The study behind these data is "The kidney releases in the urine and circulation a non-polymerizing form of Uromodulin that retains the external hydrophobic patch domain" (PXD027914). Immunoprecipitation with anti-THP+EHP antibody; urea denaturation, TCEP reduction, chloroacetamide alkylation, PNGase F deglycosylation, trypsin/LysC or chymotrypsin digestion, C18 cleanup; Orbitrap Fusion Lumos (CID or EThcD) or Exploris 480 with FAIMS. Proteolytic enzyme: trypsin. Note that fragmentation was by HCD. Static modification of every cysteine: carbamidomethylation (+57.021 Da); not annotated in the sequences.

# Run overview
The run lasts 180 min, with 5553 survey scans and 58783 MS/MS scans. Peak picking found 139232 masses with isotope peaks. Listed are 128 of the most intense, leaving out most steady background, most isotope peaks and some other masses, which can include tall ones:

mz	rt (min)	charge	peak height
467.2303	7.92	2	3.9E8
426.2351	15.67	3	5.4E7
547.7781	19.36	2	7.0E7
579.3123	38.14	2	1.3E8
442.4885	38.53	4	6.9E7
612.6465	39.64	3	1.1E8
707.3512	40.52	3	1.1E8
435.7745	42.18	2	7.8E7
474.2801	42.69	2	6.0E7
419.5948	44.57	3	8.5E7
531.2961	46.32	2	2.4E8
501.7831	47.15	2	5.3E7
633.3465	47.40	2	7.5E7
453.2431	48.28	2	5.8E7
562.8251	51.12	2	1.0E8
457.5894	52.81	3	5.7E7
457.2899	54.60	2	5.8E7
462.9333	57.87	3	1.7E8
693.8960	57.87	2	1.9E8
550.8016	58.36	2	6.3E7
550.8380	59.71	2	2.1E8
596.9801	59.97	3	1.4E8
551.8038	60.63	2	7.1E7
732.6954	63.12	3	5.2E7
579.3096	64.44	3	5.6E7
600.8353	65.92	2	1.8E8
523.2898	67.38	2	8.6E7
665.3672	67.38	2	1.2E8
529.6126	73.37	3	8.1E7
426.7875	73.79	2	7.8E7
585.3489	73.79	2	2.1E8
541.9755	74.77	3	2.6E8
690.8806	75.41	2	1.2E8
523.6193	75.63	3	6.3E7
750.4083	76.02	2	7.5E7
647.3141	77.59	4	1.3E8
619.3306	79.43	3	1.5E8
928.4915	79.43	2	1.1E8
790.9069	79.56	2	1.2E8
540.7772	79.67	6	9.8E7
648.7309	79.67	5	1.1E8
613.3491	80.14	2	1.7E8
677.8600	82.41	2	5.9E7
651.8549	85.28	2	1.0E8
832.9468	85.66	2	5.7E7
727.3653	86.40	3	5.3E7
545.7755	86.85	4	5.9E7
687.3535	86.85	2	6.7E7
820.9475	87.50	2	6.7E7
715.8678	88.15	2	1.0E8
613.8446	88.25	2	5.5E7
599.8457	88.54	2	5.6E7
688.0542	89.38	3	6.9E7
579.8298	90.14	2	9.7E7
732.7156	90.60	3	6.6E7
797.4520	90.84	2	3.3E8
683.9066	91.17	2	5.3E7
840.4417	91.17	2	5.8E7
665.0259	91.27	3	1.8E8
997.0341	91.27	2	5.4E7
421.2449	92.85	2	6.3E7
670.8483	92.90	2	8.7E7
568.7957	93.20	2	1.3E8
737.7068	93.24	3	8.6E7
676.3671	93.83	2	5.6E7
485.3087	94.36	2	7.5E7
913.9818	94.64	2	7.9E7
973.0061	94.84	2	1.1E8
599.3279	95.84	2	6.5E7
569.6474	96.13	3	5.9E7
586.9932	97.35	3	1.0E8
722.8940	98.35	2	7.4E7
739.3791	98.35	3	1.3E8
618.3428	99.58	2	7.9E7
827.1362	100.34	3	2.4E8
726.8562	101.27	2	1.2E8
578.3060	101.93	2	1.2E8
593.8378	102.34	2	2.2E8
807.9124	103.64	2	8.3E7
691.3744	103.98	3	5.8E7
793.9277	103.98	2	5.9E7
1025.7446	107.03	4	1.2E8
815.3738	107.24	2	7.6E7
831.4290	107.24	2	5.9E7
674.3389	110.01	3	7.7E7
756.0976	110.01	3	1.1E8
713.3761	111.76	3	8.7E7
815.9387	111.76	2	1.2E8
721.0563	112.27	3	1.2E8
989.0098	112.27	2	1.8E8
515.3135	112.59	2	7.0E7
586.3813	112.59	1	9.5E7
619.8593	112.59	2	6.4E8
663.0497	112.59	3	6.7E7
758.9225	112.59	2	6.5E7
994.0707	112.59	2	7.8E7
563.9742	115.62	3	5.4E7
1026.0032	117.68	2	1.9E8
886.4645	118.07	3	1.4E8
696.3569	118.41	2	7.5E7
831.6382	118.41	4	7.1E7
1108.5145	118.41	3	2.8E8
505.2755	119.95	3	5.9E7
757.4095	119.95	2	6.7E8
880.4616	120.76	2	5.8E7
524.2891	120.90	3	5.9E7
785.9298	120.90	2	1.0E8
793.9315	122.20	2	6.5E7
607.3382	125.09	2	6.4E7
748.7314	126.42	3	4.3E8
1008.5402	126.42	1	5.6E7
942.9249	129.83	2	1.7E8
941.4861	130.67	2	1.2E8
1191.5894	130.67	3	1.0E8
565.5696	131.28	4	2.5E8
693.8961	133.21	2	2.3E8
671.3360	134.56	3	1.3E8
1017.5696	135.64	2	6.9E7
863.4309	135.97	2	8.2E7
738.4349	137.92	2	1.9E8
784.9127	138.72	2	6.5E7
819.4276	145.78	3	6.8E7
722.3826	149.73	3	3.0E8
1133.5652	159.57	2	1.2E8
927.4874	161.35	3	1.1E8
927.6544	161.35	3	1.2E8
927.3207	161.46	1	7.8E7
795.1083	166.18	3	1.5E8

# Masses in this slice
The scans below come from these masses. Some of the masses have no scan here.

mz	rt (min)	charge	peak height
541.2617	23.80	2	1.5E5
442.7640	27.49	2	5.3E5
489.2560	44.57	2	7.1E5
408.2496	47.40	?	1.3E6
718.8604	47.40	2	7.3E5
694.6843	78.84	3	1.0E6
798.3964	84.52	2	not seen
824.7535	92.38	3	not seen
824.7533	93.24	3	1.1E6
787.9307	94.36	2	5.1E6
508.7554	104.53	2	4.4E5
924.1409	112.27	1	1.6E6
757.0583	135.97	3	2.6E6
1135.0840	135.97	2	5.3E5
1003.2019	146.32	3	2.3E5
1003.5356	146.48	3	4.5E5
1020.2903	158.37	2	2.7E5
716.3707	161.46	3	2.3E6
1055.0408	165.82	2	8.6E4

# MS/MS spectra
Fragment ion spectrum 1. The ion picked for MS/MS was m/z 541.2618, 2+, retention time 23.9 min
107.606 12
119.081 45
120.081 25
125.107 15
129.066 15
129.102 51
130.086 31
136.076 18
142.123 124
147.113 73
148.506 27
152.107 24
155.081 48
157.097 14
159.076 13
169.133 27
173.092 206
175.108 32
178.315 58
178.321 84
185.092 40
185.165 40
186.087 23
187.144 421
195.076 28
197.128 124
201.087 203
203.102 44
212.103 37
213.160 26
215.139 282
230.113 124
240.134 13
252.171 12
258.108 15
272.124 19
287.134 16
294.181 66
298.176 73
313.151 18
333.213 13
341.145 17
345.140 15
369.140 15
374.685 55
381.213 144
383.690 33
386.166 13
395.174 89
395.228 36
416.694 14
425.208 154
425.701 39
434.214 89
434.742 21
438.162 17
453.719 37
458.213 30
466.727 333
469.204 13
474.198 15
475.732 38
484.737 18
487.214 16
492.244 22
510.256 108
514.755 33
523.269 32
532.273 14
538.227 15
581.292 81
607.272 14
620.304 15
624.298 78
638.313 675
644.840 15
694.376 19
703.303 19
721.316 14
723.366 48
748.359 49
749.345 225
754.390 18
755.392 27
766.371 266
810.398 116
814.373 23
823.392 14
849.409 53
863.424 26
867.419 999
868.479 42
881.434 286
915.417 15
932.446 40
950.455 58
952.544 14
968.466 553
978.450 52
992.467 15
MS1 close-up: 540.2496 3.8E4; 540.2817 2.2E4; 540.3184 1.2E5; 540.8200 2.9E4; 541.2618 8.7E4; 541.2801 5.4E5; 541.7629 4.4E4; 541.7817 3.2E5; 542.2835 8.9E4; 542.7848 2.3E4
Fragment assignments:
ion	m/z
y1 +K	147.113
y2 +F	294.181
y3 +T	395.228
y4 +D	510.256
y5 +N	624.298
y6 +V	723.366
y7 +S	810.398
y8 +A	881.434
b2 +AE	201.087
b3 +A	272.124
y1-H2O	129.102
y1-NH3	130.086
y4-H2O	492.244
y5-NH3	607.272
y8-H2O	863.424
y9-H2O	992.467
b4-H2O	341.145
a2	173.092
immonium F	120.081
Best candidate: AEASVNDTFK, probability 0.99
Apparently also in the isolation window: ITTQGAESFK [z=2] - b2 215.139, y3 381.213, y5 581.292, y6 638.313, y7 766.371, y8 867.419, y9 968.466

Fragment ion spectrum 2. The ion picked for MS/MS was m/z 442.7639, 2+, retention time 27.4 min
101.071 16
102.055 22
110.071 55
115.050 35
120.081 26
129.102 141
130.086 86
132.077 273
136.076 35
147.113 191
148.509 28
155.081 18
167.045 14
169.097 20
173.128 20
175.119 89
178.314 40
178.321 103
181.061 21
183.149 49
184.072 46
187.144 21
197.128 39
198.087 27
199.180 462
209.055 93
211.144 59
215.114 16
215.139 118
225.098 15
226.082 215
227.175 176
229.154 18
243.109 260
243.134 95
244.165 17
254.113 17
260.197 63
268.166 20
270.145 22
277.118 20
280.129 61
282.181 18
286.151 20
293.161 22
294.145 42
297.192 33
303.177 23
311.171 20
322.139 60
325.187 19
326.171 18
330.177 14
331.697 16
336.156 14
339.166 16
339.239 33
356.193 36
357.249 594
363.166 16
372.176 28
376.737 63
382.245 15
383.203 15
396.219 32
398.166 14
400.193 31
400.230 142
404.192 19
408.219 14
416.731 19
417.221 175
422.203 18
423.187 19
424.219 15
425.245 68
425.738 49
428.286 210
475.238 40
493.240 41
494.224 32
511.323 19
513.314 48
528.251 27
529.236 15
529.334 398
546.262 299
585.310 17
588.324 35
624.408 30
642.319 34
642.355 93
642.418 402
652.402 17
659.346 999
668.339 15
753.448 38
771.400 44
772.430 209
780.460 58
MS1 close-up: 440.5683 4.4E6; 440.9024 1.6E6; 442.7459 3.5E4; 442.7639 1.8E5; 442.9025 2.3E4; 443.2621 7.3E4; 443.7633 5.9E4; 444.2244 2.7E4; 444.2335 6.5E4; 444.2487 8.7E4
Fragment assignments:
ion	m/z
y1 +K	147.113
y2 +L	260.197
y3 +P	357.249
y4 +A	428.286
y5 +T	529.334
y6 +L	642.418
b2 +NQ	243.109
b3 +L	356.193
y1-H2O	129.102
y1-NH3	130.086
y3-H2O	339.239
y5-H2O	511.323
y6-H2O	624.408
y7-NH3	753.448
y7-H2O++	376.737
b2-H2O	225.098
b2-NH3	226.082
b3-NH3	339.166
a2	215.114
int TAP	270.145
int APL	282.181
immonium Q	101.071
Best candidate: NQLTAPLK, probability 0.99

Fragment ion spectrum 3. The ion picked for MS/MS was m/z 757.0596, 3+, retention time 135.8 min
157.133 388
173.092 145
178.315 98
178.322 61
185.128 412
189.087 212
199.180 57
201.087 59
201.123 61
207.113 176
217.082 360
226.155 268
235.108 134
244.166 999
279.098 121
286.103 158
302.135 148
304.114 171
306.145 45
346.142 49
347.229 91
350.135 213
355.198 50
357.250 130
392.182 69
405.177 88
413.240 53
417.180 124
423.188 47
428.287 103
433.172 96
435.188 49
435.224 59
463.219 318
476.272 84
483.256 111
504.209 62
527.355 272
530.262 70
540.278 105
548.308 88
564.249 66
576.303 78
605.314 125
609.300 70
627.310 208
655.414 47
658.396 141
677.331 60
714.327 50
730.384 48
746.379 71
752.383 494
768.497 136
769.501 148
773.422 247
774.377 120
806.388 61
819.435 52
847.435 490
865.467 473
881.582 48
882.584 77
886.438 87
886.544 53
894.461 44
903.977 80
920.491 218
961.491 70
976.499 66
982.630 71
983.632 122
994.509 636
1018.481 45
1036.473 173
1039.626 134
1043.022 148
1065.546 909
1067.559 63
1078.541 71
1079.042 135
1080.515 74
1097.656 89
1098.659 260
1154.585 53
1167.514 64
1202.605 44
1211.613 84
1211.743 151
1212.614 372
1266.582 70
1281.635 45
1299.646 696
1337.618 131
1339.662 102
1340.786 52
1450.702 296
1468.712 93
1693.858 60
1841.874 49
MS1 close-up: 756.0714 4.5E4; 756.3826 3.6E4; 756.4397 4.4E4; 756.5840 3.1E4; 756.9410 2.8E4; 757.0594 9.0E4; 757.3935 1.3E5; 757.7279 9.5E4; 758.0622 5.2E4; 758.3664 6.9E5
Fragment assignments:
ion	m/z
y2 +PK	244.166
y3 +I	357.250
y4 +A	428.287
y5 +V	527.355
y6 +M	658.396
y7 +D	773.422
y8 +F	920.491
y9 +F	1067.559
y10 +S	1154.585
y11 +G	1211.613
y13 +GA	1339.662
y14 +E	1468.712
y16 +PK	1693.858
y16++	847.435
y17++ +I	903.977
y18++ +D	961.491
y19++ +Y	1043.022
y20++ +A	1078.541
b2 +IA	185.128
b4 +YD	463.219
b5 +I	576.303
b12	1202.605
b15++ +FFD	806.388
b17 +MV	1841.874
y2-H2O	226.155
y14-H2O	1450.702
a2	157.133
a4	435.224
a5	548.308
int DMV	346.142
int AYD	350.135
int PKE	355.198
int YDI	392.182
int DMVA	417.180
int PKEGA	483.256
int PKEGAG	540.278
y20++ M+1	1079.042
Best candidate: IAYDIPKEGAGSFFDMVAIPK, probability 0.99
Apparently also in the isolation window: TAELDTLLQPLGIK [z=2] - b2 173.092, b3 302.135, y6 655.414, y7 768.497, y8 881.582, y9 982.630, y10 1097.656

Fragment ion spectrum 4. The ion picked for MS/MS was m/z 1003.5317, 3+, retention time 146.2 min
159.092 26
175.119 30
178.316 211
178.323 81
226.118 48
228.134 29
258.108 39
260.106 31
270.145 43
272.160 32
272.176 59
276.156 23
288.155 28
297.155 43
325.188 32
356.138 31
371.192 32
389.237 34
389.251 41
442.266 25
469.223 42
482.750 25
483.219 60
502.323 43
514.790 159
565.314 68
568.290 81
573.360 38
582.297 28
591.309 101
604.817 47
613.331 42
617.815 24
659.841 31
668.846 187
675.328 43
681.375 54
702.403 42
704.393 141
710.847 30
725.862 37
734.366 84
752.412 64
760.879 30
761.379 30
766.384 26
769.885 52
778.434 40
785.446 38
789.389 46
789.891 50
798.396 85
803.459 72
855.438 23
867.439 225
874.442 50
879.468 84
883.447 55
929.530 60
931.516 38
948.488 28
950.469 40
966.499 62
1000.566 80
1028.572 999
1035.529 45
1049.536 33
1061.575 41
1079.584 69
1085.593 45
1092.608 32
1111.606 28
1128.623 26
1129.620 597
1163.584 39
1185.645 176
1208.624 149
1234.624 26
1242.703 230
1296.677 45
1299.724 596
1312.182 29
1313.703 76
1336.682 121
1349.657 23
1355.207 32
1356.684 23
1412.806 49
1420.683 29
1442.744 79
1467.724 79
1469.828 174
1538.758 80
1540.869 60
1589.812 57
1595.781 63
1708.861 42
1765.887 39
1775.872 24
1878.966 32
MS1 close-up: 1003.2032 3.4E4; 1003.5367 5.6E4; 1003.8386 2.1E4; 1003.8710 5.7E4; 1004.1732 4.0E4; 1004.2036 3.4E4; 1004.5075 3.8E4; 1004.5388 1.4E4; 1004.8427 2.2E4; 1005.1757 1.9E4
Fragment assignments:
ion	m/z
y1 +R	175.119
y3 +TL	389.251
y5 +SD	591.309
y6 +L	704.393
y7 +V	803.459
y8 +Q	931.516
y9 +P	1028.572
y9++	514.790
y10 +T	1129.620
y10++	565.314
y11 +I	1242.703
y12 +G	1299.724
y13 +L	1412.806
y14 +G	1469.828
y15 +A	1540.869
b3 +TSV	288.155
b7	766.384
b8 +L	879.468
b9 +S	966.499
b10 +L	1079.584
b11 +E	1208.624
b11++	604.817
b12 +Q	1336.682
b12++	668.846
b13 +M	1467.724
b13++	734.366
b14 +A	1538.758
b14++	769.885
b15 +G	1595.781
b15++	798.396
b16 +L	1708.861
b17 +G	1765.887
b17++	883.447
b18 +I	1878.966
y7-H2O	785.446
y10-H2O	1111.606
b3-H2O	270.145
b9-H2O	948.488
b10-H2O	1061.575
b12-H2O++	659.841
b14-H2O++	760.879
b15-H2O++	789.389
b17-H2O++	874.442
int PQ	226.118
int VQ	228.134
int EQ	258.108
int QM	260.106
int GIT	272.160
int PQV	325.188
int LEQ	371.192
b14-H2O++ M+1	761.379
b15-H2O++ M+1	789.891
Best candidate: TSVVQNHLSLEQMAGLGITPQVLSDTLR as its M+1 isotope, probability 0.99

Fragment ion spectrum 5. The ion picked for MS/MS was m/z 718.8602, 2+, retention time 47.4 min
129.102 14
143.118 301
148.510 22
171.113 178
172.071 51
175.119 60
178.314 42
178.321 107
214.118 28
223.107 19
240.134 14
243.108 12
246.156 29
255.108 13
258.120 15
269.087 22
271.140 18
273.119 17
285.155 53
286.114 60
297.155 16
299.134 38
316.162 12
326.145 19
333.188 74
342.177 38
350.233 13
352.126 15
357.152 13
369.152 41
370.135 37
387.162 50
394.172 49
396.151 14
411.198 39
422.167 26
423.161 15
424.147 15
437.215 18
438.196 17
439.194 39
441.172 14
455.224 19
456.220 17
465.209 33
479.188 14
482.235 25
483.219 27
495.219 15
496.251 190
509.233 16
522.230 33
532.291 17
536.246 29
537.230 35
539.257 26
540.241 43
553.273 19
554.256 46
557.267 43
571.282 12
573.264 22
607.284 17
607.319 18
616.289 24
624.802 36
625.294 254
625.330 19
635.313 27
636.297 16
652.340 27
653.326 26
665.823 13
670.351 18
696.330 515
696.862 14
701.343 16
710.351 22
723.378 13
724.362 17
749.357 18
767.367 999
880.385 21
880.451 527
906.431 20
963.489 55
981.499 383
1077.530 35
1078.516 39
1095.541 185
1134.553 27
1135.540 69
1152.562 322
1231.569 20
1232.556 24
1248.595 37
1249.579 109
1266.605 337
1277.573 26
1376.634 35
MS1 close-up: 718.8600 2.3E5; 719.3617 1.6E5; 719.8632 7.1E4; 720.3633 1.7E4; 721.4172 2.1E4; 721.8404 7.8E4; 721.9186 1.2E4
Fragment assignments:
ion	m/z
y1 +R	175.119
y2 +A	246.156
y3 +S	333.188
y4 +Y	496.251
y5 +E	625.294
y6 +A	696.330
y7 +A	767.367
y8 +L	880.451
y9 +T	981.499
y10 +N	1095.541
y11 +G	1152.562
y12 +N	1266.605
b2 +AV	171.113
b3 +N	285.155
b4 +G	342.177
b5 +N	456.220
b6 +T	557.267
b7 +L	670.351
y3-NH3	316.162
y5-H2O	607.284
y7-H2O	749.357
y9-H2O	963.489
y10-H2O	1077.530
y10-NH3	1078.516
y11-H2O	1134.553
y11-NH3	1135.540
y12-H2O	1248.595
y12-NH3	1249.579
y12-H2O++	624.802
b5-NH3	439.194
b6-H2O	539.257
b6-NH3	540.241
b7-H2O	652.340
b7-NH3	653.326
b8-H2O	723.378
b8-NH3	724.362
a2	143.118
parent-NH3++	710.351
int NG	172.071
int VN	214.118
int GNT-H2O	255.108
int VNG	271.140
int GNT	273.119
int NGN	286.114
int NGNT	387.162
Best candidate: AVNGNTLAAEYSAR, probability 0.99

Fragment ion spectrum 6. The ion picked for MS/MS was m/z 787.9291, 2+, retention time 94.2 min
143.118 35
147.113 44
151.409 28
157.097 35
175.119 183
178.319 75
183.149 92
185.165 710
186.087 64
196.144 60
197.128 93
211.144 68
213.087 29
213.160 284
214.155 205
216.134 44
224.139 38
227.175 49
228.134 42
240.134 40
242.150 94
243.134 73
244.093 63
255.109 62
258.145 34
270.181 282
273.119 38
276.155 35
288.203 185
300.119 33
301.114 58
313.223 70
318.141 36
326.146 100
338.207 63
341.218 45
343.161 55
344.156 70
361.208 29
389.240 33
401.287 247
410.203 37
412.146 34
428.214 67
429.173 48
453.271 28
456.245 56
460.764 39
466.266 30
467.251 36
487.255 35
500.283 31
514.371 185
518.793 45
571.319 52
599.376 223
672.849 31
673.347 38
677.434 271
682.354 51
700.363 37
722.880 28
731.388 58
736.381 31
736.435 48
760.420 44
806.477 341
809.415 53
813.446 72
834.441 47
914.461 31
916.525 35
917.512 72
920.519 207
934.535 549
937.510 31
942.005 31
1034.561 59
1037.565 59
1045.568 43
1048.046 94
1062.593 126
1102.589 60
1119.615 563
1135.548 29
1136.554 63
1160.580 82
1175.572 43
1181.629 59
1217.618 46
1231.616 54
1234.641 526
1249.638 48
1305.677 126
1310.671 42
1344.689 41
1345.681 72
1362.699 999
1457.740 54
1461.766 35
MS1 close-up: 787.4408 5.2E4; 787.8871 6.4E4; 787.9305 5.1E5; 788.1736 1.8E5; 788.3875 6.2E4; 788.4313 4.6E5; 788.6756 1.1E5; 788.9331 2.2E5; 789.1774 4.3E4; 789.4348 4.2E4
Fragment assignments:
ion	m/z
y1 +R	175.119
y2 +L	288.203
y3 +L	401.287
y4 +L	514.371
y5 +Y	677.434
y6 +E	806.477
y7 +Q	934.535
y8 +Q	1062.593
y9 +G	1119.615
y10 +D	1234.641
y11 +A	1305.677
y12 +G	1362.699
y13 +V	1461.766
y13++	731.388
b2 +LV	213.160
b3 +G	270.181
b4 +A	341.218
b5 +D	456.245
y7-H2O	916.525
y7-NH3	917.512
y8-NH3	1045.568
y9-NH3	1102.589
y10-NH3	1217.618
y12-H2O	1344.689
y12-NH3	1345.681
y12-H2O++	672.849
y12-NH3++	673.347
y13-NH3++	722.880
a2	185.165
a4	313.223
int VG	157.097
int GQ	186.087
int LL	227.175
int VGA	228.134
int GAD	244.093
int DGQ	301.114
int VGAD	343.161
int DGQQ	429.173
Best candidate: LVGADGQQEYLLLR, probability 0.99
Apparently also in the isolation window: QILEASGQKVPDSKPIFEFNPSHPLIEK [z=4] - y1 147.113, b2 242.150, y2 276.155, y3 389.240, y5 599.376, y6 736.435, y8 920.519, y9 1034.561, y10 1181.629, y11 1310.671, y12 1457.740

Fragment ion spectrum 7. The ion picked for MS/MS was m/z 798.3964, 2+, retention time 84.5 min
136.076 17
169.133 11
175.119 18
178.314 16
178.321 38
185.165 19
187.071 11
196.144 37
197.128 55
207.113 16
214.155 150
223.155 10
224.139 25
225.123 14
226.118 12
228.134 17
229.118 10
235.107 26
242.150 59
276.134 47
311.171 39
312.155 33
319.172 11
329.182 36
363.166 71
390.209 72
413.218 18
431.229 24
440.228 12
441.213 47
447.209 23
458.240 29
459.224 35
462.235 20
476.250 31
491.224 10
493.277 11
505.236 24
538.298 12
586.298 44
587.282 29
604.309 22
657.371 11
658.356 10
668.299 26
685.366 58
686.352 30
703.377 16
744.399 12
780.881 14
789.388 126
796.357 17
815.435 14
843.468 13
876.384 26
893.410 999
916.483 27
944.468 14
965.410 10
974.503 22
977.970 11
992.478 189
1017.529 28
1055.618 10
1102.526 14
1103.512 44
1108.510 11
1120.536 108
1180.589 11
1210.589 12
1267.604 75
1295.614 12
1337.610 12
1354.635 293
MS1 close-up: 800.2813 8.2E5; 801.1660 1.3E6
Fragment assignments:
ion	m/z
y1 +R	175.119
y3 +SG	319.172
y4 +A	390.209
y5 +D	505.236
y6 +Y	668.299
y7 +Q	796.357
y8 +P	893.410
y8++	447.209
y9 +V	992.478
y10 +Q	1120.536
y11 +F	1267.604
y12 +S	1354.635
b2 +QI	242.150
b3 +S	329.182
b4 +F	476.250
b5 +Q	604.309
b6 +V	703.377
y8-NH3	876.384
y10-H2O	1102.526
y10-NH3	1103.512
y12-NH3	1337.610
b2-H2O	224.139
b2-NH3	225.123
b3-H2O	311.171
b3-NH3	312.155
b4-H2O	458.240
b4-NH3	459.224
b5-H2O	586.298
b5-NH3	587.282
b6-H2O	685.366
b6-NH3	686.352
a2	214.155
parent-H2O++	789.388
int VP-CO	169.133
int DA	187.071
int VP	197.128
int SF-CO	207.113
int PQ	226.118
int QV	228.134
int SF	235.107
int FQ	276.134
int SFQ	363.166
int SFQV	462.235
immonium Y	136.076
Best candidate: QISFQVPQYDASGR, probability 0.99

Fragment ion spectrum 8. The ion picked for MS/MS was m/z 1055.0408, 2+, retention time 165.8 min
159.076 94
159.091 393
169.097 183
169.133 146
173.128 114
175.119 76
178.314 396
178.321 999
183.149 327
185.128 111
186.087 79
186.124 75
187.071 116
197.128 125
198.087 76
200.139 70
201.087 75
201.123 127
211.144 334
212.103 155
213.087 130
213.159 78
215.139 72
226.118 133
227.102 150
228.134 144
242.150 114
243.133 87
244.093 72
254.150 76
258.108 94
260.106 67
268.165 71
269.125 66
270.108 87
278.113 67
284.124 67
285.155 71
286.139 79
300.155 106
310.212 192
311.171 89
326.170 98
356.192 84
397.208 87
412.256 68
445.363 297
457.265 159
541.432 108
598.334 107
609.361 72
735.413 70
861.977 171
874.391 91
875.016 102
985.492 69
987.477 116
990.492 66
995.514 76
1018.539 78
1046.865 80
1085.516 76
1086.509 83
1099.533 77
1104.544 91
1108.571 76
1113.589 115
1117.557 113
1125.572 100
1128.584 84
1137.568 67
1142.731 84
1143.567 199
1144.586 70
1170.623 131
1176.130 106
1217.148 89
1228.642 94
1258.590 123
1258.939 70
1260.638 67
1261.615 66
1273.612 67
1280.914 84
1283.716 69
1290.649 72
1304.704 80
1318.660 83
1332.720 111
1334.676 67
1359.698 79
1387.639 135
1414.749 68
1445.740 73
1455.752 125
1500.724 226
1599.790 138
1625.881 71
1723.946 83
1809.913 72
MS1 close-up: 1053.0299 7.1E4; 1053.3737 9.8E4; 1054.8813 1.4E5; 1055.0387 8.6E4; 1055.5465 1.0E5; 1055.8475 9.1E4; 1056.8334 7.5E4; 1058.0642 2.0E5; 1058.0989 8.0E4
Fragment assignments:
ion	m/z
y7	874.391
y8 +L	987.477
y10 +GV	1143.567
y11 +D	1258.590
y12 +E	1387.639
y13 +L	1500.724
y14 +V	1599.790
y16 +PL	1809.913
b2 +DA	187.071
b3 +L	300.155
b4 +P	397.208
b6 +LV	609.361
a2	159.076
Best candidate: DALPLVLEDGVLNFSTDYK, probability 0.99

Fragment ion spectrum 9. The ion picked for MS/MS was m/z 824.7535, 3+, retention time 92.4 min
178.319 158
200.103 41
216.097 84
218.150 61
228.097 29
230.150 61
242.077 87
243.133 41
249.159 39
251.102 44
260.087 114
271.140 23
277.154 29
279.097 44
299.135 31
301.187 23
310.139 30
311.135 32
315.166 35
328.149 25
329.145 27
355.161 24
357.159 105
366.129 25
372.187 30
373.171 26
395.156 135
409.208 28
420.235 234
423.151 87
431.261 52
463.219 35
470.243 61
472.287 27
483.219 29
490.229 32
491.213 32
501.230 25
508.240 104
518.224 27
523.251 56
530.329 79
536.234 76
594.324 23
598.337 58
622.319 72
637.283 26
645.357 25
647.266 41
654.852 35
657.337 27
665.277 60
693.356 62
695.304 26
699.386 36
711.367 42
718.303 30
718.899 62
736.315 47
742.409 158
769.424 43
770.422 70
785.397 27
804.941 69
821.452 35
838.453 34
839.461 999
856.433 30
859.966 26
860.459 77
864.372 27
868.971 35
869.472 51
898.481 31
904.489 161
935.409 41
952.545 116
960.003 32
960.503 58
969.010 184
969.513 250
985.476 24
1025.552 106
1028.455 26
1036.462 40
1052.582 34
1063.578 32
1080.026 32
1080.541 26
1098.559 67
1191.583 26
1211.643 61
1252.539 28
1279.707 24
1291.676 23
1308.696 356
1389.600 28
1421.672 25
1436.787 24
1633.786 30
Fragment assignments:
ion	m/z
y2 +AK	218.150
y4 +NV	431.261
y5 +V	530.329
y6 +D	645.357
y7 +P	742.409
y8 +P	839.461
y8++	420.235
y9 +L	952.545
y11 +MQ	1211.643
y12 +P	1308.696
y12++	654.852
y13 +K	1436.787
y13++	718.899
y14++ +T	769.424
y15++ +A	804.941
y16++ +Q	868.971
y17++ +A	904.489
y18++ +E	969.010
y19++ +L	1025.552
b3 +GSD	260.087
b4 +Y	423.151
b5 +L	536.234
b6 +E	665.277
b7 +A	736.315
b8 +Q	864.372
b9 +A	935.409
b10 +T	1036.462
b15	1633.786
y8-H2O	821.452
y10-NH3	1063.578
y12-NH3	1291.676
y16-H2O++	859.966
y16-NH3++	860.459
y18-H2O++	960.003
y18-NH3++	960.503
b3-H2O	242.077
b5-H2O	518.224
b6-H2O	647.266
b7-H2O	718.303
a4	395.156
a5	508.240
a6	637.283
int AQ	200.103
int TK	230.150
int LE	243.133
int YL-CO	249.159
int DY-CO	251.102
int AQA	271.140
int YL	277.154
int DY	279.097
int ATK	301.187
int PPD	310.139
int EAQ-H2O	311.135
int EAQ	329.145
int PMQ	357.159
int SDY	366.129
int AQAT	372.187
int PPDV	409.208
int PMQL	470.243
int PPDVN	523.251
int PPDVNV	622.319
y16++ M+1	869.472
y18++ M+1	969.513
Best candidate: GSDYLEAQATKPMQLPPDVNVAK, probability 0.99

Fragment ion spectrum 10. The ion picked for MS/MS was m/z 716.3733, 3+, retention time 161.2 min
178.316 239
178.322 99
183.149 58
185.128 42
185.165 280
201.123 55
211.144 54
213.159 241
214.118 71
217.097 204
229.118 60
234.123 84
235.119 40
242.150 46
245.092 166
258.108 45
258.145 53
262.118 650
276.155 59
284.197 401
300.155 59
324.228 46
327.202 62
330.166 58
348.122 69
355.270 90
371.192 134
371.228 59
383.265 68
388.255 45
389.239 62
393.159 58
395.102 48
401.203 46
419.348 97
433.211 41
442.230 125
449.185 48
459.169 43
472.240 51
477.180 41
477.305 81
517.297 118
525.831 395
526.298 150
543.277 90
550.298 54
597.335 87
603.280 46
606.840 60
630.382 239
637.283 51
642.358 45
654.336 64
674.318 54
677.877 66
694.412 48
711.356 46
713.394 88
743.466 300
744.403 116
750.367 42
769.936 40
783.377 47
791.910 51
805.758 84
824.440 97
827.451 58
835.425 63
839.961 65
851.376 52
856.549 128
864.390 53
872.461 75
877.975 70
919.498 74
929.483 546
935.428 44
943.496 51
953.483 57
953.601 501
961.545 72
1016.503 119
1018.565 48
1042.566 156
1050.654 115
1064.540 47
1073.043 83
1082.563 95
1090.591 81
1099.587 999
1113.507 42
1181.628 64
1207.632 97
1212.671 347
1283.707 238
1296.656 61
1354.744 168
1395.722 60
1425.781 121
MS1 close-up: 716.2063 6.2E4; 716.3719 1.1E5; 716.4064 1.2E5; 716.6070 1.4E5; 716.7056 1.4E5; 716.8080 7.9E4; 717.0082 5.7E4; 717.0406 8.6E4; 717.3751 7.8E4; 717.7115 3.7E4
Fragment assignments:
ion	m/z
y2 +EK	276.155
y3 +I	389.239
y4 +H	526.298
y5 +A	597.335
y6 +F	744.403
y7 +Q	872.461
y8 +G	929.483
y9 +L	1042.566
y10 +G	1099.587
y10++	550.298
y11 +I	1212.671
y11++	606.840
y12 +A	1283.707
y12++	642.358
y13 +A	1354.744
y13++	677.877
y14 +A	1425.781
y14++	713.394
y15++ +I	769.936
y16++ +D	827.451
y17++ +T	877.975
y18++ +M	943.496
b2 +FN	262.118
b3 +M	393.159
b8	864.390
b9 +A	935.428
y2-H2O	258.145
y3-H2O	371.228
y10-NH3	1082.563
b2-NH3	245.092
b4-NH3	477.180
a2	234.123
int IA	185.128
int DI-CO	201.123
int AAA	214.118
int DI	229.118
int AIG	242.150
int DIA	300.155
int IAAA	327.202
int TDI	330.166
int MTD	348.122
int DIAA	371.192
int TDIA	401.203
Best candidate: FNMTDIAAAIGLGQFAHIEK, probability 0.99
Apparently also in the isolation window: VIAVPHDKLSQLYVDVKEYTDLPPLLLEQIK [z=5] - b2 213.159, b3 284.197, b4 383.265, y3 388.255, y4 517.297, y5 630.382, y6 743.466, y7 856.549, y8 953.601, y9 1050.654

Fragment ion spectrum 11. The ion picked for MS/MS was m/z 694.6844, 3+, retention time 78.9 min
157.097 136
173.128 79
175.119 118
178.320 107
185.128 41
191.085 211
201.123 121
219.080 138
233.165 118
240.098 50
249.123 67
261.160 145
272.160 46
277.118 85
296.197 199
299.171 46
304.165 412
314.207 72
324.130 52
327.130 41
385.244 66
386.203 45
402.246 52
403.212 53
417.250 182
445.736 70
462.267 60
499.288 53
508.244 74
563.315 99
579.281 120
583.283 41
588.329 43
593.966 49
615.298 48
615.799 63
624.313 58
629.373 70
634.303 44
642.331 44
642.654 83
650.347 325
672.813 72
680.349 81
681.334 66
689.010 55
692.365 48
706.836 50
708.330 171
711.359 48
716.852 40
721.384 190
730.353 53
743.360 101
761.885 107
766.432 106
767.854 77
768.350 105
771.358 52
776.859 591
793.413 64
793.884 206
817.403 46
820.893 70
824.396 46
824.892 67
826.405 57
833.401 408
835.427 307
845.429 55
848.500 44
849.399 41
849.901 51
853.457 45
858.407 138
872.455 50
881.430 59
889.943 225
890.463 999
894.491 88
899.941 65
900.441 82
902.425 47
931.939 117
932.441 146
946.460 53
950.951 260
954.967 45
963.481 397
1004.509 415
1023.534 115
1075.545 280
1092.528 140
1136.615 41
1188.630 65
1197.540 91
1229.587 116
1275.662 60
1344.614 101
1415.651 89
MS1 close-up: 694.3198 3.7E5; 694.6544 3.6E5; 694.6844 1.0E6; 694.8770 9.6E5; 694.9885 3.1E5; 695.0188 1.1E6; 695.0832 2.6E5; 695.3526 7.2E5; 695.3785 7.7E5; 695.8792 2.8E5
Fragment assignments:
ion	m/z
y1 +R	175.119
y4 +STV	462.267
y5 +T	563.315
y6 +S	650.347
y7 +A	721.384
y8 +N	835.427
y9 +Q	963.481
y10 +E	1092.528
y11 +H	1229.587
y11++	615.298
y12 +D	1344.614
y12++	672.813
y13 +A	1415.651
y13++	708.330
y14++ +H	776.859
y15++ +L	833.401
y16++ +I	889.943
y17+++ +F	642.654
b1 +(carb)-I	157.097
b2 +F	304.165
b3 +I	417.250
b7	853.457
b10++ +HEQ	624.313
b11++ +N	681.334
b12++ +A	716.852
y9-NH3	946.460
y14-H2O++	767.854
y14-NH3++	768.350
y15-H2O++	824.396
y15-NH3++	824.892
y16-NH3++	881.430
y17-NH3++	954.967
b10-NH3++	615.799
parent-NH3+++	689.010
int TV-CO	173.128
int TV	201.123
int FI-CO	233.165
int FI	261.160
int HAD	324.130
Best candidate: (carb)-IFILHADHEQNASTSTVR, probability 0.75

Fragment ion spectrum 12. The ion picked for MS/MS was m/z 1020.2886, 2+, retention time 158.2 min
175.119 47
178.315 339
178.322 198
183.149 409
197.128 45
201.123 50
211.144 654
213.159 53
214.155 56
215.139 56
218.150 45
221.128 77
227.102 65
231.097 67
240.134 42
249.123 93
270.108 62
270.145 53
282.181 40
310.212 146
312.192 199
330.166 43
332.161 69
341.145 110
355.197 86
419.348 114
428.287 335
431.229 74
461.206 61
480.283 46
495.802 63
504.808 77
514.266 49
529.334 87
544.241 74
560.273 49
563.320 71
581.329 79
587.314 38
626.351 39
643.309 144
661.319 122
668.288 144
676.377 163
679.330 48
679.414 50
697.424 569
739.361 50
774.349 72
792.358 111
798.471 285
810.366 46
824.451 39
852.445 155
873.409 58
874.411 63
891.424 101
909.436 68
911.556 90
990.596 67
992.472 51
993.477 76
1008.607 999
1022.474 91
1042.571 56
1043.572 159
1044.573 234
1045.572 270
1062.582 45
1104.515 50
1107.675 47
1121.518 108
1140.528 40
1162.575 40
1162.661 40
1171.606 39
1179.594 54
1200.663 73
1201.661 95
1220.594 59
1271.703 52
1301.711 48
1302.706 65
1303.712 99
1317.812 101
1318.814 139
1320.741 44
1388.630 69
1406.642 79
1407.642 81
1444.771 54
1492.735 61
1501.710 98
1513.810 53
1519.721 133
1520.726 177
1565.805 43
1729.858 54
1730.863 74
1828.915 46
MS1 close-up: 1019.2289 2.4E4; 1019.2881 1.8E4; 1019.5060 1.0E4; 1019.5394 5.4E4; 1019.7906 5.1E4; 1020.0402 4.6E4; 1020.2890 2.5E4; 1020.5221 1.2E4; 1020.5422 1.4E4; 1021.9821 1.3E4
Fragment assignments: -
Best candidate: not identified

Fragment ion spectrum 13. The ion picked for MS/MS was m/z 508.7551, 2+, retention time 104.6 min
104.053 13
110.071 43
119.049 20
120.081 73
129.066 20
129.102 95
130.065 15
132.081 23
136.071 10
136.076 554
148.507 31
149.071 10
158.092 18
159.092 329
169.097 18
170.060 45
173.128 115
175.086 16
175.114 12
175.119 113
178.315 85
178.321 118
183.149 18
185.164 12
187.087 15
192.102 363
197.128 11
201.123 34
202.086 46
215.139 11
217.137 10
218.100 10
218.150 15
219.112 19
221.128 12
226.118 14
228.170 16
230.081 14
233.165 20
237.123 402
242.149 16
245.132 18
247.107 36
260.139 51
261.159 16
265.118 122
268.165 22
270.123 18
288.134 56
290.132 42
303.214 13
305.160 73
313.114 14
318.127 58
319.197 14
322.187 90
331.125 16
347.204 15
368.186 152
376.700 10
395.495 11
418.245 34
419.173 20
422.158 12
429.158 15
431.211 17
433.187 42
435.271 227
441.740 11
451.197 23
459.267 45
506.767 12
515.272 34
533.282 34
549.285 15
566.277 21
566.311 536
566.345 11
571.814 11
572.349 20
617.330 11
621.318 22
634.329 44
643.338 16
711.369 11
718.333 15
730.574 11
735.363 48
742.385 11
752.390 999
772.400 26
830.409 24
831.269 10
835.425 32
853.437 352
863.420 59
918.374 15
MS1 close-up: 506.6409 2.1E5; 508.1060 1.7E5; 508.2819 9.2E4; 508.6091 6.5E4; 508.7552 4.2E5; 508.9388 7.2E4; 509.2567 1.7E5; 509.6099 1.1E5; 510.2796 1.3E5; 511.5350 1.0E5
Fragment assignments:
ion	m/z
y1 +R	175.119
y2 +F	322.187
y3 +I	435.271
y4 +M	566.311
y5 +W	752.390
y5++	376.700
y6 +T	853.437
b2 +YT	265.118
b3 +W	451.197
y1-NH3	158.092
y2-NH3	305.160
y3-NH3	418.245
y4-NH3	549.285
y5-NH3	735.363
y5-NH3++	368.186
y6-H2O	835.425
b2-H2O	247.107
b3-H2O	433.187
a2	237.123
int MI-CO	217.137
int IF-CO	233.165
int MI	245.132
int TW-CO	260.139
int IF	261.159
int TW-H2O	270.123
int TW	288.134
int WM-CO	290.132
int WM	318.127
int TWM	419.173
int WMI	431.211
immonium M	104.053
immonium F	120.081
immonium Y	136.076
immonium W	159.092
Best candidate: YTWMIFR, probability 0.50; else YTWMLFR, probability 0.50
Leucine and isoleucine cannot be told apart here.

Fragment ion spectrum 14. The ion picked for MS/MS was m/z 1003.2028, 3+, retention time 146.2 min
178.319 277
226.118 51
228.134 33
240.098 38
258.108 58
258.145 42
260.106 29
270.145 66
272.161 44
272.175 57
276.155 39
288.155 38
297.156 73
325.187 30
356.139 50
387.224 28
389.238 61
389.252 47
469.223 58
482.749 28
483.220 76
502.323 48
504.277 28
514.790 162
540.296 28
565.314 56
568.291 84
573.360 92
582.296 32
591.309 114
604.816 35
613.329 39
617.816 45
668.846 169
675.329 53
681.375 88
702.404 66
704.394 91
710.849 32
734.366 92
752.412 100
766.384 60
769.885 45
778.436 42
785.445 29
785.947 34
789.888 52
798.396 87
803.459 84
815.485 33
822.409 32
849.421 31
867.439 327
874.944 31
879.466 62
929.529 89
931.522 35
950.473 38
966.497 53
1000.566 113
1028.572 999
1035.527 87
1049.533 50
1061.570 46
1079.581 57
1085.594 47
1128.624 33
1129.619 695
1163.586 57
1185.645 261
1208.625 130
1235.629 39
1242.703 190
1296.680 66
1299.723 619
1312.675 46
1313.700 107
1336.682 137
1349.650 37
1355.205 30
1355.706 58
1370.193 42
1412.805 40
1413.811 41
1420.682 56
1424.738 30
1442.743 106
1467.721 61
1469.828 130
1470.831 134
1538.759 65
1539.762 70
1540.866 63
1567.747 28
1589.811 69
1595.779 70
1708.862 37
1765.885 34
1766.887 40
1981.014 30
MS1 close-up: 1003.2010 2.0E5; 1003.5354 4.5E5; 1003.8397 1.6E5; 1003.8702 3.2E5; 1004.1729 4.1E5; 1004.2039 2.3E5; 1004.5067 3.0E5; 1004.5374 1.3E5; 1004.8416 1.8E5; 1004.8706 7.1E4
Fragment assignments:
ion	m/z
y3 +TLR	389.252
y4 +D	504.277
y5 +S	591.309
y6 +L	704.394
y7 +V	803.459
y8 +Q	931.522
y9 +P	1028.572
y9++	514.790
y10 +T	1129.619
y10++	565.314
y11 +I	1242.703
y12 +G	1299.723
y13 +L	1412.805
y14 +G	1469.828
y15 +A	1540.866
b3 +TSV	288.155
b4 +V	387.224
b7 +QNH	766.384
b8 +L	879.466
b9 +S	966.497
b10 +L	1079.581
b10++	540.296
b11 +E	1208.625
b11++	604.816
b12 +Q	1336.682
b12++	668.846
b13 +M	1467.721
b13++	734.366
b14 +A	1538.759
b14++	769.885
b15 +G	1595.779
b15++	798.396
b16 +L	1708.862
b17 +G	1765.885
y7-H2O	785.445
b3-H2O	270.145
b10-H2O	1061.570
b15-NH3++	789.888
int PQ	226.118
int VQ	228.134
int EQ-H2O	240.098
int EQ	258.108
int QM	260.106
int GIT	272.161
int PQV	325.187
y13 M+1	1413.811
y14 M+1	1470.831
b14 M+1	1539.762
b17 M+1	1766.887
Best candidate: TSVVQNHLSLEQMAGLGITPQVLSDTLR, probability 0.99
Apparently also in the isolation window: M(ox)HAIVLADPAQADAFEQGQANLEALLEK [z=3] - y2 276.155, b3 356.139, y3 389.238, b4 469.223, y4 502.323, b5 568.291, y5 573.360, b6 681.375, y6 702.404, b7 752.412, y7 815.485, b8 867.439, y8 929.529, y9 1000.566, b10 1035.527, y10 1128.624, b11 1163.586, y11 1185.645, y12 1313.700, b13 1349.650, b14 1420.682, y13 1442.743, b15 1567.747, y14 1589.811

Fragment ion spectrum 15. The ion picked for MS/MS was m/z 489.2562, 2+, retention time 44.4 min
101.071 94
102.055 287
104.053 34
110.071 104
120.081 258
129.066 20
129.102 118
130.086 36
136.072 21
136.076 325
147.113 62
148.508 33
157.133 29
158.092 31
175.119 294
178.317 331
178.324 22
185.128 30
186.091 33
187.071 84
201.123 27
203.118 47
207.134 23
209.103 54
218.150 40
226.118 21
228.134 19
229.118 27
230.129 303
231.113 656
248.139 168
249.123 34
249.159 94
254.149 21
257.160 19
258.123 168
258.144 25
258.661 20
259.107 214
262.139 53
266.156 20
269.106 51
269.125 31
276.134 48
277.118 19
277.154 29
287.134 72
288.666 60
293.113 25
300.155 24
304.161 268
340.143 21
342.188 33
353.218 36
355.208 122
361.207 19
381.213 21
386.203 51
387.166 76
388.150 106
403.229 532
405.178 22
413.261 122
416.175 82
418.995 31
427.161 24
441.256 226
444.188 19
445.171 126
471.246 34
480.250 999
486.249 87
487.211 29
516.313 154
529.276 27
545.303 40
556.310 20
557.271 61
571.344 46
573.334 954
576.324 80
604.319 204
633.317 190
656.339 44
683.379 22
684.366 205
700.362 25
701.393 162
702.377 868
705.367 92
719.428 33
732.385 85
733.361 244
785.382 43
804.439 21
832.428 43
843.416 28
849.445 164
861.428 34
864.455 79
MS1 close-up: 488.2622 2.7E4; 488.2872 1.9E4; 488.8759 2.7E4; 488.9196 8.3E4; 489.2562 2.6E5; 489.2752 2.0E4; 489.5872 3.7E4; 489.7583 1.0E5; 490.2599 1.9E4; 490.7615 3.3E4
Fragment assignments:
ion	m/z
y1 +R	175.119
y2 +E	304.161
y3 +V	403.229
y4 +L	516.313
y4++	258.661
y5 +G	573.334
y6 +E	702.377
y7 +F	849.445
b2 +QF	276.134
b3 +E	405.178
y1-NH3	158.092
y2-NH3	287.134
y3-NH3	386.203
y5-NH3	556.310
y6-H2O	684.366
b2-H2O	258.123
b2-NH3	259.107
b3-H2O	387.166
b3-NH3	388.150
b4-H2O	444.188
b4-NH3	445.171
b5-H2O	557.271
b6-H2O	656.339
b7-H2O	785.382
a1	101.071
a2	248.139
parent-H2O++	480.250
int EG	187.071
int VE-CO	201.123
int VE	229.118
int FE-CO	249.123
int FE	277.118
int EGL	300.155
immonium E	102.055
immonium F	120.081
Best candidate: QFEGLVER, probability 0.99

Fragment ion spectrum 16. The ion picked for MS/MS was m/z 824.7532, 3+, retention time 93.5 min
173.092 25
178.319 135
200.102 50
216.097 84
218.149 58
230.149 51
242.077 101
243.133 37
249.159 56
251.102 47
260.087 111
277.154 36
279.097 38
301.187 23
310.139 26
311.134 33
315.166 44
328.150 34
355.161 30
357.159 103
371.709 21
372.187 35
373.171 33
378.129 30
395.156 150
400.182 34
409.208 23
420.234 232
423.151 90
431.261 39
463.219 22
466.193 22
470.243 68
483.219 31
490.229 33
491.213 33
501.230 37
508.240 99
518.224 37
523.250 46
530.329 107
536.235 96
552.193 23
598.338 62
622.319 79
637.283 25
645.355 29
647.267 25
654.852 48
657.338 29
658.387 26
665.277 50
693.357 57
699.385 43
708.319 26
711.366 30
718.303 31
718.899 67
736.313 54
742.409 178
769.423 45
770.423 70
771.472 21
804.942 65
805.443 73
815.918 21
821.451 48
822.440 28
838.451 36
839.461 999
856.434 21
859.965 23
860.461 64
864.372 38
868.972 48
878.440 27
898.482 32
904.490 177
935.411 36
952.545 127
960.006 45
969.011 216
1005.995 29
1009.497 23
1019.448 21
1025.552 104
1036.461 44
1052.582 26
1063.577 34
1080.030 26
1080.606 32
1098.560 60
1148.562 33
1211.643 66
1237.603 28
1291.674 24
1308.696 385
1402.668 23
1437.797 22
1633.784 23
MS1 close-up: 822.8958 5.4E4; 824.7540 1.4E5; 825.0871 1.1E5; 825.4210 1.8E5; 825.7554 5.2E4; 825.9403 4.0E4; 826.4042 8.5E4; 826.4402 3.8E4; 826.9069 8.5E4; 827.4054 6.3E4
Same precursor as scan 9. Shared peaks include that scan's y12++, y13++, y14++, y15++, y16++, y17++, y18++ and y19++.
Fragment assignments:
ion	m/z
y2 +AK	218.149
y4 +NV	431.261
y5 +V	530.329
y6 +D	645.355
y7 +P	742.409
y7++	371.709
y8 +P	839.461
y8++	420.234
y9 +L	952.545
y10 +Q	1080.606
y11 +M	1211.643
y12 +P	1308.696
y12++	654.852
y13++ +K	718.899
y14++ +T	769.423
y15++ +A	804.942
y16++ +Q	868.972
y17++ +A	904.490
y18++ +E	969.011
y19++ +L	1025.552
b3 +GSD	260.087
b4 +Y	423.151
b5 +L	536.235
b6 +E	665.277
b7 +A	736.313
b8 +Q	864.372
b9 +A	935.411
b10 +T	1036.461
b15	1633.784
y8-H2O	821.451
y8-NH3	822.440
y10-NH3	1063.577
y12-NH3	1291.674
y16-H2O++	859.965
y16-NH3++	860.461
y18-H2O++	960.006
b3-H2O	242.077
b5-H2O	518.224
b6-H2O	647.267
b7-H2O	718.303
a4	395.156
a5	508.240
a6	637.283
a7	708.319
int AT	173.092
int AQ	200.102
int TK	230.149
int LE	243.133
int YL-CO	249.159
int DY-CO	251.102
int YL	277.154
int DY	279.097
int ATK	301.187
int PPD	310.139
int PMQ	357.159
int AQAT	372.187
int EAQA	400.182
int PPDV	409.208
int PMQL	470.243
int PPDVN	523.250
int PPDVNV	622.319
y15++ M+1	805.443
Best candidate: GSDYLEAQATKPMQLPPDVNVAK, probability 0.99

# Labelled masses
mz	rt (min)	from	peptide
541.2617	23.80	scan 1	AEASVNDTFK
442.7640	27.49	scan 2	NQLTAPLK
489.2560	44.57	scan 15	QFEGLVER
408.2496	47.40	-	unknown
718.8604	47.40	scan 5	AVNGNTLAAEYSAR
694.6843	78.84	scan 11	(carb)-IFILHADHEQNASTSTVR (uncertain)
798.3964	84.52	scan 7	QISFQVPQYDASGR
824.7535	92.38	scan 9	GSDYLEAQATKPMQLPPDVNVAK
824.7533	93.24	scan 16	GSDYLEAQATKPMQLPPDVNVAK
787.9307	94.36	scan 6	LVGADGQQEYLLLR
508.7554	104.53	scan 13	YTWMIFR (I or L uncertain)
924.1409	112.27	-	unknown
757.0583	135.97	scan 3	IAYDIPKEGAGSFFDMVAIPK
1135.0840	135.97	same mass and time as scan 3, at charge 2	IAYDIPKEGAGSFFDMVAIPK
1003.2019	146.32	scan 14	TSVVQNHLSLEQMAGLGITPQVLSDTLR
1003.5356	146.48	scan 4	TSVVQNHLSLEQMAGLGITPQVLSDTLR as its M+1 isotope
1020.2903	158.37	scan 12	unknown
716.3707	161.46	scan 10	FNMTDIAAAIGLGQFAHIEK
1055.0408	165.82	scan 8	DALPLVLEDGVLNFSTDYK